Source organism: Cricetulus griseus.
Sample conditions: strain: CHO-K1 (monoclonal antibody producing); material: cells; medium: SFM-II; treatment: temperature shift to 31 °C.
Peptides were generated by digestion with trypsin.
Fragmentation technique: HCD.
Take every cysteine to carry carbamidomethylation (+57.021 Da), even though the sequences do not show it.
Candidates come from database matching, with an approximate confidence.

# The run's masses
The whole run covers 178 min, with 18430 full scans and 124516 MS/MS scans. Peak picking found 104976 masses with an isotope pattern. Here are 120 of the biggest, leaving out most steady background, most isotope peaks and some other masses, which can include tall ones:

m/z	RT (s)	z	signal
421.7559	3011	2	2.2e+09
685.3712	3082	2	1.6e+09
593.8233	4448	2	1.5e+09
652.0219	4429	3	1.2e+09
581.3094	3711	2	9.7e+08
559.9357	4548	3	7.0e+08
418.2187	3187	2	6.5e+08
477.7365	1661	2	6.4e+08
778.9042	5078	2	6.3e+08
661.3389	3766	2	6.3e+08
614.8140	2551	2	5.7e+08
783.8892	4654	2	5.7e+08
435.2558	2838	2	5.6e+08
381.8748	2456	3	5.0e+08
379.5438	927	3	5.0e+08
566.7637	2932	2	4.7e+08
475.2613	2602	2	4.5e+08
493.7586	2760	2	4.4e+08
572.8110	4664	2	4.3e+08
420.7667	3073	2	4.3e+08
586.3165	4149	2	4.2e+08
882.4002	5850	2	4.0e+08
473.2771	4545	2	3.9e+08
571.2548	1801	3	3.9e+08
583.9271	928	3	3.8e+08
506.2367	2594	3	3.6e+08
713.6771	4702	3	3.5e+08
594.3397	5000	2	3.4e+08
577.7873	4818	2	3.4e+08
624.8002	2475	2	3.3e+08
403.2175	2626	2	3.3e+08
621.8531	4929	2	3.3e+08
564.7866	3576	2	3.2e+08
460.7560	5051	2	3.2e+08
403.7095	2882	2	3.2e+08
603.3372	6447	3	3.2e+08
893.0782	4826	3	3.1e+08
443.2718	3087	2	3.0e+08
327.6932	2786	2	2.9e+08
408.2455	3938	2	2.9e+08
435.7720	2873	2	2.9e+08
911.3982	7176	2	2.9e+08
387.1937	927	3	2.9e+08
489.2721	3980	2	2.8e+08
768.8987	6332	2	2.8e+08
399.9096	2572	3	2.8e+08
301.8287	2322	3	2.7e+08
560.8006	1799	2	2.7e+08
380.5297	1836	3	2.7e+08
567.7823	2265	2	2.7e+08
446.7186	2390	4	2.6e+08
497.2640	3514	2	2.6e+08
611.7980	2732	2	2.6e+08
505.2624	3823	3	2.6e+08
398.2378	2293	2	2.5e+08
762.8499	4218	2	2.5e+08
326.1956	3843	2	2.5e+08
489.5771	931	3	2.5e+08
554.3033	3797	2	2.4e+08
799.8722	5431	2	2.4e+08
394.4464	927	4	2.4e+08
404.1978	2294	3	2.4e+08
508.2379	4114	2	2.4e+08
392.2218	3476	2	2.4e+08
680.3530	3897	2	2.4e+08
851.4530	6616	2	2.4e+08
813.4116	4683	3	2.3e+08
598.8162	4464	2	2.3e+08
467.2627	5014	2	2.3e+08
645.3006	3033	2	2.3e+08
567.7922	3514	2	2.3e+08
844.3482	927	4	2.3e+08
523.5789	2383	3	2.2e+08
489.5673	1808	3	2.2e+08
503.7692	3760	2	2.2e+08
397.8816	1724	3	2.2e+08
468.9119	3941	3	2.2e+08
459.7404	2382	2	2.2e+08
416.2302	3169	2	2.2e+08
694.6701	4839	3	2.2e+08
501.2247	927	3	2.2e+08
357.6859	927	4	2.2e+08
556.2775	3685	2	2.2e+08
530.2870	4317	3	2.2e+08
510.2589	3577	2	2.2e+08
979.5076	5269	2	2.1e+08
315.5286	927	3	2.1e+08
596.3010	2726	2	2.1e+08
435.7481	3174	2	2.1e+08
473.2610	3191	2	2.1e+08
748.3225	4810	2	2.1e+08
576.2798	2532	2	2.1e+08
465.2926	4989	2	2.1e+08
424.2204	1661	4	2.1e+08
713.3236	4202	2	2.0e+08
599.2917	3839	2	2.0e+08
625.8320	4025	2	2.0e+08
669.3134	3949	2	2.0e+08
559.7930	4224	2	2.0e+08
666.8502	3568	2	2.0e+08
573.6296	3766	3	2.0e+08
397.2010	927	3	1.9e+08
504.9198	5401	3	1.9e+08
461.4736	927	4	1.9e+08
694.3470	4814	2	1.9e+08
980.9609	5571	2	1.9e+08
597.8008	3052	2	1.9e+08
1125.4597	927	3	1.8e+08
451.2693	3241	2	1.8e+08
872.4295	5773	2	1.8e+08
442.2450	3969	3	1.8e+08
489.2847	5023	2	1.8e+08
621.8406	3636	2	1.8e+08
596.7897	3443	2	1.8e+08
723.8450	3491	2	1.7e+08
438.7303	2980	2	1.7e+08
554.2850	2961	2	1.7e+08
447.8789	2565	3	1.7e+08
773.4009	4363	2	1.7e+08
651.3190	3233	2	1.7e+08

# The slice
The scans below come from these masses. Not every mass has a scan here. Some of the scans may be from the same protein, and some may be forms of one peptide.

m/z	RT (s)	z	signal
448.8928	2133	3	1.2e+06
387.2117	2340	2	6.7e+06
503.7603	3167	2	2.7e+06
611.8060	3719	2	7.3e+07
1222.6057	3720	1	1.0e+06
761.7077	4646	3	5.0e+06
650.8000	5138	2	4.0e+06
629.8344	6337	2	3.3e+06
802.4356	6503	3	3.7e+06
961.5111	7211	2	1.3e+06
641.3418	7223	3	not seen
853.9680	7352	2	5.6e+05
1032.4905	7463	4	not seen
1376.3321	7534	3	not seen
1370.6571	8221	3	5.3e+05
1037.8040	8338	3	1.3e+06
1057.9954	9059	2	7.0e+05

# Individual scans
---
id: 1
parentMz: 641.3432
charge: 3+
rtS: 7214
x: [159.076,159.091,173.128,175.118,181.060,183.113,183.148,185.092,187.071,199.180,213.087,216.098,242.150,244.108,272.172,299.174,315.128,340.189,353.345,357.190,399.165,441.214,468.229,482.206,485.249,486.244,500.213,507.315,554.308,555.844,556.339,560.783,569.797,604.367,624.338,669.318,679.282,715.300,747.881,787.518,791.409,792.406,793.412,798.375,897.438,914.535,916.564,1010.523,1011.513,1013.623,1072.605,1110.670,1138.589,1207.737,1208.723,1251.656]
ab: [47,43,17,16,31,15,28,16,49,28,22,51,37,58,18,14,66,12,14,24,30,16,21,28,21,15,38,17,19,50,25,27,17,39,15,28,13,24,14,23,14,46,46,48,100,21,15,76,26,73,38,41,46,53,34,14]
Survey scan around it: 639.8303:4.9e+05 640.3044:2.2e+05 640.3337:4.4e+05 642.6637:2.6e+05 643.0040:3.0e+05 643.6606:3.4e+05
Call: SQPDWTPPPEVTLLLTK
Posterior probability: 0.90
Source protein: Protein disulfide-isomerase (H671_8g19557, A0A061HWS2)
Marked peaks: [(787.52, "y7+"), (916.56, "y8+"), (1013.62, "y9+"), (507.32, "y9++"), (1110.67, "y10+"), (555.84, "y10++"), (1207.74, "y11+"), (604.37, "y11++"), (216.10, "b2+"), (715.30, "b6+"), (399.17, "internal PDW"), (500.21, "internal PDWT"), (159.09, "W immonium")]

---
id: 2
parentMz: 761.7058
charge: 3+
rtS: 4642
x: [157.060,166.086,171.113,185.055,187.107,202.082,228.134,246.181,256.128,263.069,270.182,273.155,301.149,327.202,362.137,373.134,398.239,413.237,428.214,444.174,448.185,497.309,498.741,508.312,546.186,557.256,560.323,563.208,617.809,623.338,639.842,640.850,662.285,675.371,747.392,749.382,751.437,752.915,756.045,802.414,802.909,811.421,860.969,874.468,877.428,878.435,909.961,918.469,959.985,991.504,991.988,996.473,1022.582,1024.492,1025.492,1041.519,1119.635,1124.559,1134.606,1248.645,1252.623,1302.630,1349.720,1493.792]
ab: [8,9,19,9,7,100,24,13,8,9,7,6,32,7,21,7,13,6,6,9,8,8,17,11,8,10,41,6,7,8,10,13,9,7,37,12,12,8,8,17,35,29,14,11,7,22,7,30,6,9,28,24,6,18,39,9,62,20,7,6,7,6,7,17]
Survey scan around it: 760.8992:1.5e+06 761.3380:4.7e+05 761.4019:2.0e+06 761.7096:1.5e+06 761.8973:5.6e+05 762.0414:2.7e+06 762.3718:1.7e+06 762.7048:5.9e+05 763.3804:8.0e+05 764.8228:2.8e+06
Call: SNVM(ox)DVQGSTEPSAIKDYVVK
Posterior probability: 0.99
Source protein: Protein disulfide-isomerase (H671_8g19557, A0A061HWS2)
Marked peaks: [(246.18, "y2+"), (508.31, "y4+"), (623.34, "y5+"), (751.44, "y6+"), (1022.58, "y9+"), (1119.64, "y10+"), (560.32, "y10++"), (1349.72, "y12+"), (675.37, "y12++"), (1493.79, "y14+"), (747.39, "y14++"), (811.42, "y15++"), (860.97, "y16++"), (918.47, "y17++"), (991.99, "y18++"), (1041.52, "y19++"), (202.08, "b2+"), (301.15, "b3+"), (448.19, "b4+"), (563.21, "b5+"), (662.29, "b6+"), (802.41, "y15-H2O++"), (802.91, "y15-NH3++"), (909.96, "y17-NH3++"), (959.99, "y18-CH4SO++"), (185.06, "b2-NH3+"), (546.19, "b5-NH3+"), (273.16, "a3+"), (756.05, "p-NH3+++"), (228.13, "internal VQ"), (256.13, "internal PSA"), (263.07, "internal M(ox)D"), (362.14, "internal VM(ox)D")]
Apparently also in the isolation window: AVVQVFEGTSGIDAK/2 at m/z 760.90, with b2+ 171.11, b3+ 270.18, b4+ 398.24, b5+ 497.31, y9+ 877.43, y10+ 1024.49

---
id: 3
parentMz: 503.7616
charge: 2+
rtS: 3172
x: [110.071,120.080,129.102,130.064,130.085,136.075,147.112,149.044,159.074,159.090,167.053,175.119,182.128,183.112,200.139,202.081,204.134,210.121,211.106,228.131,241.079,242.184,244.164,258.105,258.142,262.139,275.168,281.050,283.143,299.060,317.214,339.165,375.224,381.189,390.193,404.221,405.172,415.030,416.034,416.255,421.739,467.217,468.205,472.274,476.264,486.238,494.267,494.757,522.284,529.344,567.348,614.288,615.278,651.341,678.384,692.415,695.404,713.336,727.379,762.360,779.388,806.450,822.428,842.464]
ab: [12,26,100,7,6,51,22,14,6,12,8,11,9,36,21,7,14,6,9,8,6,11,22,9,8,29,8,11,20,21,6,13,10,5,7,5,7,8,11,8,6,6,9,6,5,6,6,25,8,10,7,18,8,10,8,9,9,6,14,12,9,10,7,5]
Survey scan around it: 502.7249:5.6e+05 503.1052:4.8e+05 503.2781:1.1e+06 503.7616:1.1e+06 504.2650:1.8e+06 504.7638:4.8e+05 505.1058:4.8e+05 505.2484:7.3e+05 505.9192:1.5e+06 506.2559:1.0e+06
Call: QVQEFLKD
Posterior probability: 0.99
Source protein: Protein disulfide-isomerase (H671_8g19557, A0A061HWS2)
Marked peaks: [(262.14, "y2+"), (375.22, "y3+"), (522.28, "y4+"), (651.34, "y5+"), (779.39, "y6+"), (390.19, "y6++"), (228.13, "b2+"), (762.36, "y6-NH3+"), (381.19, "y6-H2O++"), (210.12, "b2-H2O+"), (211.11, "b2-NH3+"), (339.17, "b3-NH3+"), (467.22, "b4-H2O+"), (468.21, "b4-NH3+"), (614.29, "b5-H2O+"), (615.28, "b5-NH3+"), (727.38, "b6-H2O+"), (200.14, "a2+"), (494.76, "p-H2O++"), (405.17, "internal QEF"), (120.08, "F immonium")]

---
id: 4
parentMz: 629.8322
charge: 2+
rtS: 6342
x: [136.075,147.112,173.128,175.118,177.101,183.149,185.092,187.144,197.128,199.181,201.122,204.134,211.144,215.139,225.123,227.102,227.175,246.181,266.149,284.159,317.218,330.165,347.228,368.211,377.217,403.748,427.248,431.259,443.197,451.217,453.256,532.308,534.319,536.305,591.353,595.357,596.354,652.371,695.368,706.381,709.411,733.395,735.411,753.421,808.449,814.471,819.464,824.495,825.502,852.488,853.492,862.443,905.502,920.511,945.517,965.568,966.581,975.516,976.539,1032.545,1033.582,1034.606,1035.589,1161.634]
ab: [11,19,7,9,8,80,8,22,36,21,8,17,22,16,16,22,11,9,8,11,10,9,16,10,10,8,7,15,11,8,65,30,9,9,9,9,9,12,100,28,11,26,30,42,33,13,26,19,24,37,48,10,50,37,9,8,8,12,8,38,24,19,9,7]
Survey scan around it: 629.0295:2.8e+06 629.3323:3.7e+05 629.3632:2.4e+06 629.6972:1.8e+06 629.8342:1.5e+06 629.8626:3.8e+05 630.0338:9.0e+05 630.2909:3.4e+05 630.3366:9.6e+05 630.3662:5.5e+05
Call: (pyro)-QLEPIYTNLGK
Posterior probability: 0.99
Source protein: Protein disulfide-isomerase (H671_8g19557, A0A061HWS2)
Marked peaks: [(147.11, "y1+"), (204.13, "y2+"), (317.22, "y3+"), (431.26, "y4+"), (532.31, "y5+"), (695.37, "y6+"), (808.45, "y7+"), (905.50, "y8+"), (453.26, "y8++"), (225.12, "b2+"), (451.22, "b4+"), (197.13, "a2+"), (136.08, "Y immonium")]
Apparently also in the isolation window: VRIPEGTVLTLDMLTVK/3 at m/z 629.03, with y2+ 246.18, y3+ 347.23, y5+ 591.35, b5+ 595.36, b6+ 652.37, y6+ 706.38, b7+ 753.42, y7+ 819.46, b8+ 852.49, y8+ 920.51, b9+ 965.57

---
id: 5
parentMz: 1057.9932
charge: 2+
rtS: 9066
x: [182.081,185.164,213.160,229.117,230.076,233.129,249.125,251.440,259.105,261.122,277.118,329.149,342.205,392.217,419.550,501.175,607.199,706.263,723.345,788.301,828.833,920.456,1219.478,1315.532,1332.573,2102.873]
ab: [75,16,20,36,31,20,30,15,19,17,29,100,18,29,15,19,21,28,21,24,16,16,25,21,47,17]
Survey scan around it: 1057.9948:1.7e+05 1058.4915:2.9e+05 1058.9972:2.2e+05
Call: DNFDDVVNNADIILVEFY
Posterior probability: 0.90
Source protein: Protein disulfide-isomerase (H671_8g19557, A0A061HWS2)
Marked peaks: [(182.08, "y1+"), (329.15, "y2+"), (230.08, "b2+"), (607.20, "b5+"), (706.26, "b6+"), (1219.48, "b11+"), (1332.57, "b12+"), (788.30, "b7-NH3+"), (1315.53, "b12-NH3+"), (185.16, "internal LV-CO"), (213.16, "internal LV"), (229.12, "internal DI"), (249.13, "internal EF-CO"), (259.11, "internal EF-H2O"), (277.12, "internal EF"), (342.21, "internal DII")]

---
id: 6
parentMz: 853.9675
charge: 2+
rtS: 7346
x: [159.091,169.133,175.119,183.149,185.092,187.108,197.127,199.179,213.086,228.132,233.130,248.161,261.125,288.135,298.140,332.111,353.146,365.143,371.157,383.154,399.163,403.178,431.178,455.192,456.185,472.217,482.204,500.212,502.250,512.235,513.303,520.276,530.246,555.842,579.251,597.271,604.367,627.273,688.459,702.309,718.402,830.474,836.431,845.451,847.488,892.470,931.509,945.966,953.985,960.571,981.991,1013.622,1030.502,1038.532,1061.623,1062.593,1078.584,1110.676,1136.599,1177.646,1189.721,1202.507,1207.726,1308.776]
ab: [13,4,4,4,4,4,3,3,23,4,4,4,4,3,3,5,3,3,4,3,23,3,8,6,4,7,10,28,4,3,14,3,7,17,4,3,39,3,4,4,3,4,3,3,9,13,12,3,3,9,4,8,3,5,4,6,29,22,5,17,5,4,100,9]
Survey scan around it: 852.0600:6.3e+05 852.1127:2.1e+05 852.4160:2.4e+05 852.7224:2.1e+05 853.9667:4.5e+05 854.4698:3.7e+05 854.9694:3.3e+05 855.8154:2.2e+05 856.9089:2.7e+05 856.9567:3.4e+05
Relative to scan 1, the neutral mass is about 215.09 Da lighter. Shared peaks include scan 1's y9+, y10+, y10++, y11+ and y11++. Moved by the same mass: scan 1's b6+ to 500.21 (b4+ here).
Call: PDWTPPPEVTLLLTK
Posterior probability: 0.99
Source protein: Protein disulfide-isomerase (H671_8g19557, A0A061HWS2)
Marked peaks: [(248.16, "y2+"), (688.46, "y6+"), (1013.62, "y9+"), (1110.68, "y10+"), (555.84, "y10++"), (1207.73, "y11+"), (604.37, "y11++"), (1308.78, "y12+"), (213.09, "b2+"), (399.16, "b3+"), (500.21, "b4+"), (597.27, "b5+"), (1189.72, "y11-H2O+"), (482.20, "b4-H2O+"), (579.25, "b5-H2O+"), (185.09, "a2+"), (472.22, "a4+"), (845.45, "p-NH3++"), (288.14, "internal WT"), (520.28, "internal PPPEV"), (159.09, "W immonium")]

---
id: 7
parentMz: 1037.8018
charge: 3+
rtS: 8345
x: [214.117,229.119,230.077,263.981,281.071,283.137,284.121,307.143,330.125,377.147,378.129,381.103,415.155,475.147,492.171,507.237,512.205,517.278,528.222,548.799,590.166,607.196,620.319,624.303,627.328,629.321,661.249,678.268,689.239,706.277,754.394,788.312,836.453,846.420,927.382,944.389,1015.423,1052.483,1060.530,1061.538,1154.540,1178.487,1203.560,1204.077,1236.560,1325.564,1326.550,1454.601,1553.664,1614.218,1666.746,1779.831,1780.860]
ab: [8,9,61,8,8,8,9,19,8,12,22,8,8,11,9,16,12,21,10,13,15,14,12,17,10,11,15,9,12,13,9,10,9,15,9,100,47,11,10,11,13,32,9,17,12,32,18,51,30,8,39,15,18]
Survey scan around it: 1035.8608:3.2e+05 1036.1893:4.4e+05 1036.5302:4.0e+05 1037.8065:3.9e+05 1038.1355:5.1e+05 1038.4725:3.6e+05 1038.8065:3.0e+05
Against scan 5, the neutral mass is about 996.41 Da heavier. Recurring here: that scan's b2+, b5+ and b6+. Moved by the same mass: scan 5's y1+ to 1178.49 (y9+ here), y2+ to 1325.56 (y10+ here).
Call: DNFDDVVNNADIILVEFYAPWCGHCK
Posterior probability: 0.99
Source protein: Protein disulfide-isomerase (H671_8g19557, A0A061HWS2)
Marked peaks: [(307.14, "y2+"), (661.25, "y5+"), (944.39, "y7+"), (1015.42, "y8+"), (1178.49, "y9+"), (1325.56, "y10+"), (1454.60, "y11+"), (1553.66, "y12+"), (1666.75, "y13+"), (1779.83, "y14+"), (1203.56, "y20++"), (230.08, "b2+"), (377.15, "b3+"), (492.17, "b4+"), (607.20, "b5+"), (706.28, "b6+"), (475.15, "b4-NH3+"), (590.17, "b5-NH3+"), (689.24, "b6-NH3+"), (788.31, "b7-NH3+"), (678.27, "a6+"), (214.12, "internal VN"), (229.12, "internal DI"), (378.13, "internal FDD"), (415.16, "internal NNAD")]

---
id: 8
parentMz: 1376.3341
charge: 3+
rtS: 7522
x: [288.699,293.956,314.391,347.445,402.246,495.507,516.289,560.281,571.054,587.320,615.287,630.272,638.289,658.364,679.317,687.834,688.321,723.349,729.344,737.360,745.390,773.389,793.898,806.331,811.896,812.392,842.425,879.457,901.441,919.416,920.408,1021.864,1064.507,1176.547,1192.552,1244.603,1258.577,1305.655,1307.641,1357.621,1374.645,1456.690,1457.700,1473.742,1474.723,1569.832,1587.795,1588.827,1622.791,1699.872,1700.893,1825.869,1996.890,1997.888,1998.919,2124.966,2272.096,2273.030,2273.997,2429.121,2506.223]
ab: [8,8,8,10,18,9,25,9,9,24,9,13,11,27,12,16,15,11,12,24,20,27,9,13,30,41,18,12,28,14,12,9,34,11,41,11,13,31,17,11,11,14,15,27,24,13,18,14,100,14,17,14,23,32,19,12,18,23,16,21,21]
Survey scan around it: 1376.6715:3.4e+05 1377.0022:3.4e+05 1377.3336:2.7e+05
Call: QVQEFLKDGDDVVIIGVFQGDSDPGYLQYQDAANNLR
Posterior probability: 0.99
Source protein: Protein disulfide-isomerase (H671_8g19557, A0A061HWS2)
Marked peaks: [(402.25, "y3+"), (516.29, "y4+"), (587.32, "y5+"), (658.36, "y6+"), (773.39, "y7+"), (901.44, "y8+"), (1064.51, "y9+"), (1192.55, "y10+"), (1305.66, "y11+"), (1622.79, "y14+"), (811.90, "y14++"), (1996.89, "y18+"), (2124.97, "y19+"), (745.39, "b6+"), (638.29, "b11++"), (1374.65, "b12+"), (687.83, "b12++"), (1473.74, "b13+"), (737.36, "b13++"), (793.90, "b14++"), (1699.87, "b15+"), (615.29, "b5-NH3+"), (1258.58, "b11-NH3+"), (1357.62, "b12-NH3+"), (679.32, "b12-NH3++"), (1456.69, "b13-NH3+"), (1244.60, "b23-NH3++"), (812.39, "y14++ M+1"), (1457.70, "b13-NH3+ M+1"), (1997.89, "y18+ M+1")]

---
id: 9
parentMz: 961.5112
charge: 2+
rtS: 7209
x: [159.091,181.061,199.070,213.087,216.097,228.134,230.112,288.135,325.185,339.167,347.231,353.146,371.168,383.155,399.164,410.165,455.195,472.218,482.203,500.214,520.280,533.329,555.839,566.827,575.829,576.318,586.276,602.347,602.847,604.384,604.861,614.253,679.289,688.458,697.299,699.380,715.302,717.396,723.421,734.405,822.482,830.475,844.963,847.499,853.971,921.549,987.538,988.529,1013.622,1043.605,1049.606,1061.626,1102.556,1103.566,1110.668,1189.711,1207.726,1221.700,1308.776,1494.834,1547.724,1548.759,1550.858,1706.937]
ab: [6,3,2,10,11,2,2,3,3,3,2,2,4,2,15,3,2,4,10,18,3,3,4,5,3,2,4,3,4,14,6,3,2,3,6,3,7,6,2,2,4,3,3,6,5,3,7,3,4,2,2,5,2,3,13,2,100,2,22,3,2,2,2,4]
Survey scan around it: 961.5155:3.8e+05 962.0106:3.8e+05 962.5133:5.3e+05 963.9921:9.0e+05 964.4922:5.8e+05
Same neutral mass as scan 1, at another charge and at about the same time. Shared peaks include that scan's b2+, b6+, y9+, y10+, y10++ and y11+.
Call: SQPDWTPPPEVTLLLTK
Posterior probability: 0.90
Source protein: Protein disulfide-isomerase (H671_8g19557, A0A061HWS2)
Marked peaks: [(688.46, "y6+"), (1013.62, "y9+"), (1110.67, "y10+"), (555.84, "y10++"), (1207.73, "y11+"), (1308.78, "y12+"), (1494.83, "y13+"), (1706.94, "y15+"), (853.97, "y15++"), (216.10, "b2+"), (614.25, "b5+"), (715.30, "b6+"), (1189.71, "y11-H2O+"), (844.96, "y15-H2O++"), (199.07, "b2-NH3+"), (410.17, "b4-H2O+"), (697.30, "b6-H2O+"), (213.09, "internal PD"), (288.14, "internal WT"), (399.16, "internal PDW"), (500.21, "internal PDWT"), (159.09, "W immonium")]

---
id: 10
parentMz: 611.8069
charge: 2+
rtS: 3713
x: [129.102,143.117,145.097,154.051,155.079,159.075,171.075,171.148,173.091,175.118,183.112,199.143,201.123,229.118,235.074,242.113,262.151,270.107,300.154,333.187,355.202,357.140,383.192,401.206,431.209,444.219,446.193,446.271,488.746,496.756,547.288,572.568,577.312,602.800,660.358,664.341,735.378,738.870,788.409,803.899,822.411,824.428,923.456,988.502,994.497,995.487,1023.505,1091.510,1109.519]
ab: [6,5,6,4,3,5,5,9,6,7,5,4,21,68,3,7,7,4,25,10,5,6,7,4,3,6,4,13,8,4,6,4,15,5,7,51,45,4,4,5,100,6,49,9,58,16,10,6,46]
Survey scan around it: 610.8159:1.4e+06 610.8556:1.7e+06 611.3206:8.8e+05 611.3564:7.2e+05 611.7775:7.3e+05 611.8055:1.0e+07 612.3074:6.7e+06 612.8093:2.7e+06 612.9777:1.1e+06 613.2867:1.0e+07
Call: IDATSASMLASR
Posterior probability: 0.99
Source protein: Protein disulfide-isomerase (H671_8g19557, A0A061HWS2)
Marked peaks: [(175.12, "y1+"), (262.15, "y2+"), (333.19, "y3+"), (446.27, "y4+"), (577.31, "y5+"), (664.34, "y6+"), (735.38, "y7+"), (822.41, "y8+"), (923.46, "y9+"), (994.50, "y10+"), (1109.52, "y11+"), (229.12, "b2+"), (300.15, "b3+"), (401.21, "b4+"), (488.75, "y10-H2O++"), (1091.51, "y11-H2O+"), (383.19, "b4-H2O+"), (201.12, "a2+"), (602.80, "p-H2O++"), (145.10, "internal AT-CO"), (159.08, "internal SA"), (173.09, "internal AT")]

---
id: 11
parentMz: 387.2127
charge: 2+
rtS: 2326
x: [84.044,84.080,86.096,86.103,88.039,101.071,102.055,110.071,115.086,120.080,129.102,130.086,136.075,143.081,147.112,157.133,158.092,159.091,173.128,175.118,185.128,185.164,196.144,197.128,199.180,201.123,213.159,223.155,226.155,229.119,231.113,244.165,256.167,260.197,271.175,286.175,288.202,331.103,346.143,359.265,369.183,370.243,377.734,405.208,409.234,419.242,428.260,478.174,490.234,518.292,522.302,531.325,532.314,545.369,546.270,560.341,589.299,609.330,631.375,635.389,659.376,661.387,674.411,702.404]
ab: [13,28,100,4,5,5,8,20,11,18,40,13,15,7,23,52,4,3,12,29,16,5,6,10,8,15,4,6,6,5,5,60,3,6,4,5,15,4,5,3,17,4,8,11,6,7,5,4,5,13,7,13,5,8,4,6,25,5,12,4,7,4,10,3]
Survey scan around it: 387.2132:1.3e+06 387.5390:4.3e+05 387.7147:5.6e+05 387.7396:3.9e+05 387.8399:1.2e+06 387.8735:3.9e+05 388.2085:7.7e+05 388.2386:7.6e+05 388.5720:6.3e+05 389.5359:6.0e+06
Call: AIVMDPK
Posterior probability: 0.90
Source protein: Protein disulfide-isomerase (H671_8g19557, A0A061HWS2)
Marked peaks: [(147.11, "y1+"), (244.17, "y2+"), (490.23, "y4+"), (589.30, "y5+"), (185.13, "b2+"), (129.10, "y1-H2O+"), (130.09, "y1-NH3+"), (226.16, "y2-H2O+"), (157.13, "a2+"), (346.14, "internal VMD"), (84.08, "K-NH3 immonium"), (86.10, "L/I immonium"), (88.04, "D immonium")]

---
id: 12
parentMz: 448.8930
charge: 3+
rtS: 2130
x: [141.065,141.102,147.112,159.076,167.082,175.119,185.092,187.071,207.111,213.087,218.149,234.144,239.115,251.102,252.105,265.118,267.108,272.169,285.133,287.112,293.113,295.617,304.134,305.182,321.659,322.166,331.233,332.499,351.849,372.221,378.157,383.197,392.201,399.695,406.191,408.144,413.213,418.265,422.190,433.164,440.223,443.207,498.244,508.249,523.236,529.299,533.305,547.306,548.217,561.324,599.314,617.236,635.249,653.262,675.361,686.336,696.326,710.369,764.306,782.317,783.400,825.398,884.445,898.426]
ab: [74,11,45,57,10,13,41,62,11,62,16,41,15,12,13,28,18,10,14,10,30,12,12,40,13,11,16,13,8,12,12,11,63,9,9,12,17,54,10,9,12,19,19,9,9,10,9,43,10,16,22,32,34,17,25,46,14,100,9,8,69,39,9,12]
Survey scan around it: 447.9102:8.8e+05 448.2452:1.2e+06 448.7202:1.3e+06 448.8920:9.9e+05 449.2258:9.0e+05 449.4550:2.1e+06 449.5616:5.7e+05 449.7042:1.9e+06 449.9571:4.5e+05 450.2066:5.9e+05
Call: FHHTFNTEIAK
Posterior probability: 0.90
Source protein: Protein disulfide-isomerase (H671_8g19557, A0A061HWS2)
Marked peaks: [(147.11, "y1+"), (218.15, "y2+"), (331.23, "y3+"), (561.32, "y5+"), (675.36, "y6+"), (599.31, "y10++"), (285.13, "b2+"), (422.19, "b3+"), (523.24, "b4+"), (443.21, "b7++")]
Apparently also in the isolation window: ADYEIASK/2 at m/z 448.72, with b2+ 187.07, y2+ 234.14, y3+ 305.18, y4+ 418.27, y5+ 547.31, y6+ 710.37, y7+ 825.40

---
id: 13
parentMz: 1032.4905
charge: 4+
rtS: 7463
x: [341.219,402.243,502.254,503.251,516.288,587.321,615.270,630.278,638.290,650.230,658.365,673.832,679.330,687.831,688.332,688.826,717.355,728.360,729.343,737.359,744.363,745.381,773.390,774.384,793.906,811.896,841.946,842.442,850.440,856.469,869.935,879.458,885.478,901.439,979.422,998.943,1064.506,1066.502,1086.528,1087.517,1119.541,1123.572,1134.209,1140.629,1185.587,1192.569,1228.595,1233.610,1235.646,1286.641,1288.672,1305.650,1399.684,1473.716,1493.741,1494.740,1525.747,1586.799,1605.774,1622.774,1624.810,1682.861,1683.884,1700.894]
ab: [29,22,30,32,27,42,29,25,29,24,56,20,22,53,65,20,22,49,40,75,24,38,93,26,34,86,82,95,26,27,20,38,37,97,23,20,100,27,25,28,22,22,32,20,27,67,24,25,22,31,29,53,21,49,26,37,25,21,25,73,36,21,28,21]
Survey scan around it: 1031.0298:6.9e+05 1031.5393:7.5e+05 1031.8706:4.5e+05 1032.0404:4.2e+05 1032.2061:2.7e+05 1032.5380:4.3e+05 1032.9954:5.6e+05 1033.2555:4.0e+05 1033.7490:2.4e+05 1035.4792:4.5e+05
The same neutral mass as scan 8, in a different charge state. Recurring here: scan 8's y6+, y7+, y8+, y9+, y10+, y11+, y14+ and y14++.
Call: QVQEFLKDGDDVVIIGVFQGDSDPGYLQYQDAANNLR
Posterior probability: 0.90
Source protein: Protein disulfide-isomerase (H671_8g19557, A0A061HWS2)
Marked peaks: [(402.24, "y3+"), (516.29, "y4+"), (587.32, "y5+"), (658.37, "y6+"), (773.39, "y7+"), (901.44, "y8+"), (1064.51, "y9+"), (1192.57, "y10+"), (1305.65, "y11+"), (1525.75, "y13+"), (1622.77, "y14+"), (811.90, "y14++"), (998.94, "y18++"), (745.38, "b6+"), (638.29, "b11++"), (687.83, "b12++"), (1473.72, "b13+"), (737.36, "b13++"), (1586.80, "b14+"), (793.91, "b14++"), (850.44, "b15++"), (1605.77, "y14-NH3+"), (615.27, "b5-NH3+"), (728.36, "b6-NH3+"), (856.47, "b7-NH3+"), (679.33, "b12-NH3++"), (1682.86, "b15-NH3+"), (841.95, "b15-NH3++"), (688.33, "b12++ M+1"), (842.44, "b15-NH3++ M+1")]

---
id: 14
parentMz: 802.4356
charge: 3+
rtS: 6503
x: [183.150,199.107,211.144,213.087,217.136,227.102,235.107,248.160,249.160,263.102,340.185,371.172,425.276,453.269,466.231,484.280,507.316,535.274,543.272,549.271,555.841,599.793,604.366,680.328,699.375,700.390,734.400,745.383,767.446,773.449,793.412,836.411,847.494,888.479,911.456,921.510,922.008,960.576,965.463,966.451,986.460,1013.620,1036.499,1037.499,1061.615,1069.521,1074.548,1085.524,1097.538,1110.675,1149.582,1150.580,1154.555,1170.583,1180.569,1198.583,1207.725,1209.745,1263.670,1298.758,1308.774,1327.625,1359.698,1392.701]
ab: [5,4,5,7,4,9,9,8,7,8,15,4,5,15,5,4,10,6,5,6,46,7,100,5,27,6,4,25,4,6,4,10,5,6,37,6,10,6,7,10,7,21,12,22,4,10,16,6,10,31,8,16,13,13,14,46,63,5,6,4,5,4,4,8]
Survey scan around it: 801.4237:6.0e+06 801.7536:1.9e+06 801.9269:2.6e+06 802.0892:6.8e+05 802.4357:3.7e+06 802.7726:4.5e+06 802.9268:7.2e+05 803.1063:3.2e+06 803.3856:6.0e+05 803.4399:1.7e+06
Relative to scan 9, this peptide measures about 483.28 Da heavier. Shared peaks include that scan's y9+, y10+, y10++, y11+ and y12+. Moved by the same mass: scan 9's b2+ to 699.38 (b6+ here), b5+ to 1097.54 (b9+ here), b6+ to 1198.58 (b10+ here).
Call: VREVSQPDWTPPPEVTLLLTK
Posterior probability: 0.90
Source protein: Protein disulfide-isomerase (H671_8g19557, A0A061HWS2)
Marked peaks: [(248.16, "y2+"), (1013.62, "y9+"), (507.32, "y9++"), (1110.68, "y10+"), (555.84, "y10++"), (1207.73, "y11+"), (604.37, "y11++"), (1308.77, "y12+"), (699.38, "b6+"), (911.46, "b8+"), (1097.54, "b9+"), (549.27, "b9++"), (1198.58, "b10+"), (599.79, "b10++"), (1180.57, "b10-H2O+"), (1170.58, "a10+"), (199.11, "internal TP"), (213.09, "internal PD"), (227.10, "internal PE")]
Apparently also in the isolation window: IPELLAEGVVDSMTK/2 at m/z 801.42, with b2+ 211.14, b3+ 340.19, b4+ 453.27, y4+ 466.23, y6+ 680.33, y8+ 836.41, y9+ 965.46, y10+ 1036.50, y11+ 1149.58

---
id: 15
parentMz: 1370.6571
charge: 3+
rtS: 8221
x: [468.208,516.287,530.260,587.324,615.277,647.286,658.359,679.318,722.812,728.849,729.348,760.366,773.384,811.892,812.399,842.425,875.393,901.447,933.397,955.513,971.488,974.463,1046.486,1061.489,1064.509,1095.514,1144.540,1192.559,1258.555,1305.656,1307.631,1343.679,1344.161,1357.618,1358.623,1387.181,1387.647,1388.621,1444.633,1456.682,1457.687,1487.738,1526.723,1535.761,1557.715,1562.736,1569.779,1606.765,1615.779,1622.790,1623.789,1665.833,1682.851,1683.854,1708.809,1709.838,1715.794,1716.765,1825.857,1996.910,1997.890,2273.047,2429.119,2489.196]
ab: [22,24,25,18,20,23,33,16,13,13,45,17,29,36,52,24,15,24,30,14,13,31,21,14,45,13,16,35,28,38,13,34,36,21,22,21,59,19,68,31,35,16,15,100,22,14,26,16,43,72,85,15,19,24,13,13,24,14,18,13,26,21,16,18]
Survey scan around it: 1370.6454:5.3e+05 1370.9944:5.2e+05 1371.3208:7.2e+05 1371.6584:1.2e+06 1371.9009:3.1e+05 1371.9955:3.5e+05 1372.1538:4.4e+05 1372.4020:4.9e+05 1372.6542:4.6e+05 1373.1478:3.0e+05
Compared with scan 13, the neutral mass is about 16.98 Da lighter. Recurring here: that scan's y6+, y7+, y8+, y9+, y10+, y11+, y14+ and y14++.
Call: (pyro)-QVQEFLKDGDDVVIIGVFQGDSDPGYLQYQDAANNLR
Posterior probability: 0.99
Source protein: Protein disulfide-isomerase (H671_8g19557, A0A061HWS2)
Marked peaks: [(516.29, "y4+"), (587.32, "y5+"), (658.36, "y6+"), (773.38, "y7+"), (901.45, "y8+"), (1064.51, "y9+"), (1192.56, "y10+"), (1305.66, "y11+"), (1622.79, "y14+"), (811.89, "y14++"), (1996.91, "y18+"), (468.21, "b4+"), (615.28, "b5+"), (971.49, "b8+"), (1258.56, "b11+"), (1357.62, "b12+"), (679.32, "b12++"), (1456.68, "b13+"), (728.85, "b13++"), (1569.78, "b14+"), (1682.85, "b15+"), (1046.49, "y9-H2O+"), (1665.83, "b15-NH3+"), (812.40, "y14++ M+1"), (1358.62, "b12+ M+1"), (1457.69, "b13+ M+1"), (1623.79, "y14+ M+1"), (1683.85, "b15+ M+1")]

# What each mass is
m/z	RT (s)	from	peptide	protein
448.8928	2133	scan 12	FHHTFNTEIAK	Protein disulfide-isomerase (A0A061HWS2)
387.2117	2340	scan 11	AIVMDPK	Protein disulfide-isomerase (A0A061HWS2)
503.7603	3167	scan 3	QVQEFLKD	Protein disulfide-isomerase (A0A061HWS2)
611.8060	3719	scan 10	IDATSASMLASR	Protein disulfide-isomerase (A0A061HWS2)
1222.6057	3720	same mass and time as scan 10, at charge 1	IDATSASMLASR	Protein disulfide-isomerase (A0A061HWS2)
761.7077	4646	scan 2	SNVM(ox)DVQGSTEPSAIKDYVVK	Protein disulfide-isomerase (A0A061HWS2)
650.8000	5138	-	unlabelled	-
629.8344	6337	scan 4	(pyro)-QLEPIYTNLGK	Protein disulfide-isomerase (A0A061HWS2)
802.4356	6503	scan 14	VREVSQPDWTPPPEVTLLLTK	Protein disulfide-isomerase (A0A061HWS2)
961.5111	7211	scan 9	SQPDWTPPPEVTLLLTK	Protein disulfide-isomerase (A0A061HWS2)
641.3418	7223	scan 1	SQPDWTPPPEVTLLLTK	Protein disulfide-isomerase (A0A061HWS2)
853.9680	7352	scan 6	PDWTPPPEVTLLLTK	Protein disulfide-isomerase (A0A061HWS2)
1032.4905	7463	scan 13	QVQEFLKDGDDVVIIGVFQGDSDPGYLQYQDAANNLR	Protein disulfide-isomerase (A0A061HWS2)
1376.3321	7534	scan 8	QVQEFLKDGDDVVIIGVFQGDSDPGYLQYQDAANNLR	Protein disulfide-isomerase (A0A061HWS2)
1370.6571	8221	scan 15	(pyro)-QVQEFLKDGDDVVIIGVFQGDSDPGYLQYQDAANNLR	Protein disulfide-isomerase (A0A061HWS2)
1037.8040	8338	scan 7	DNFDDVVNNADIILVEFYAPWCGHCK	Protein disulfide-isomerase (A0A061HWS2)
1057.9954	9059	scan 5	DNFDDVVNNADIILVEFY	Protein disulfide-isomerase (A0A061HWS2)

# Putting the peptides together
- Scans 1, 2, 3, 4, 5, 6, 7, 8, 9, 10, 11, 12, 13, 14 and 15: 12 peptides of Protein disulfide-isomerase (H671_8g19557, A0A061HWS2). These scans cover residues 845-856, 889-935, 1020-1056, 1061-1071, 1096-1116, 1262-1268 and 1285-1295 of its 1370 residues.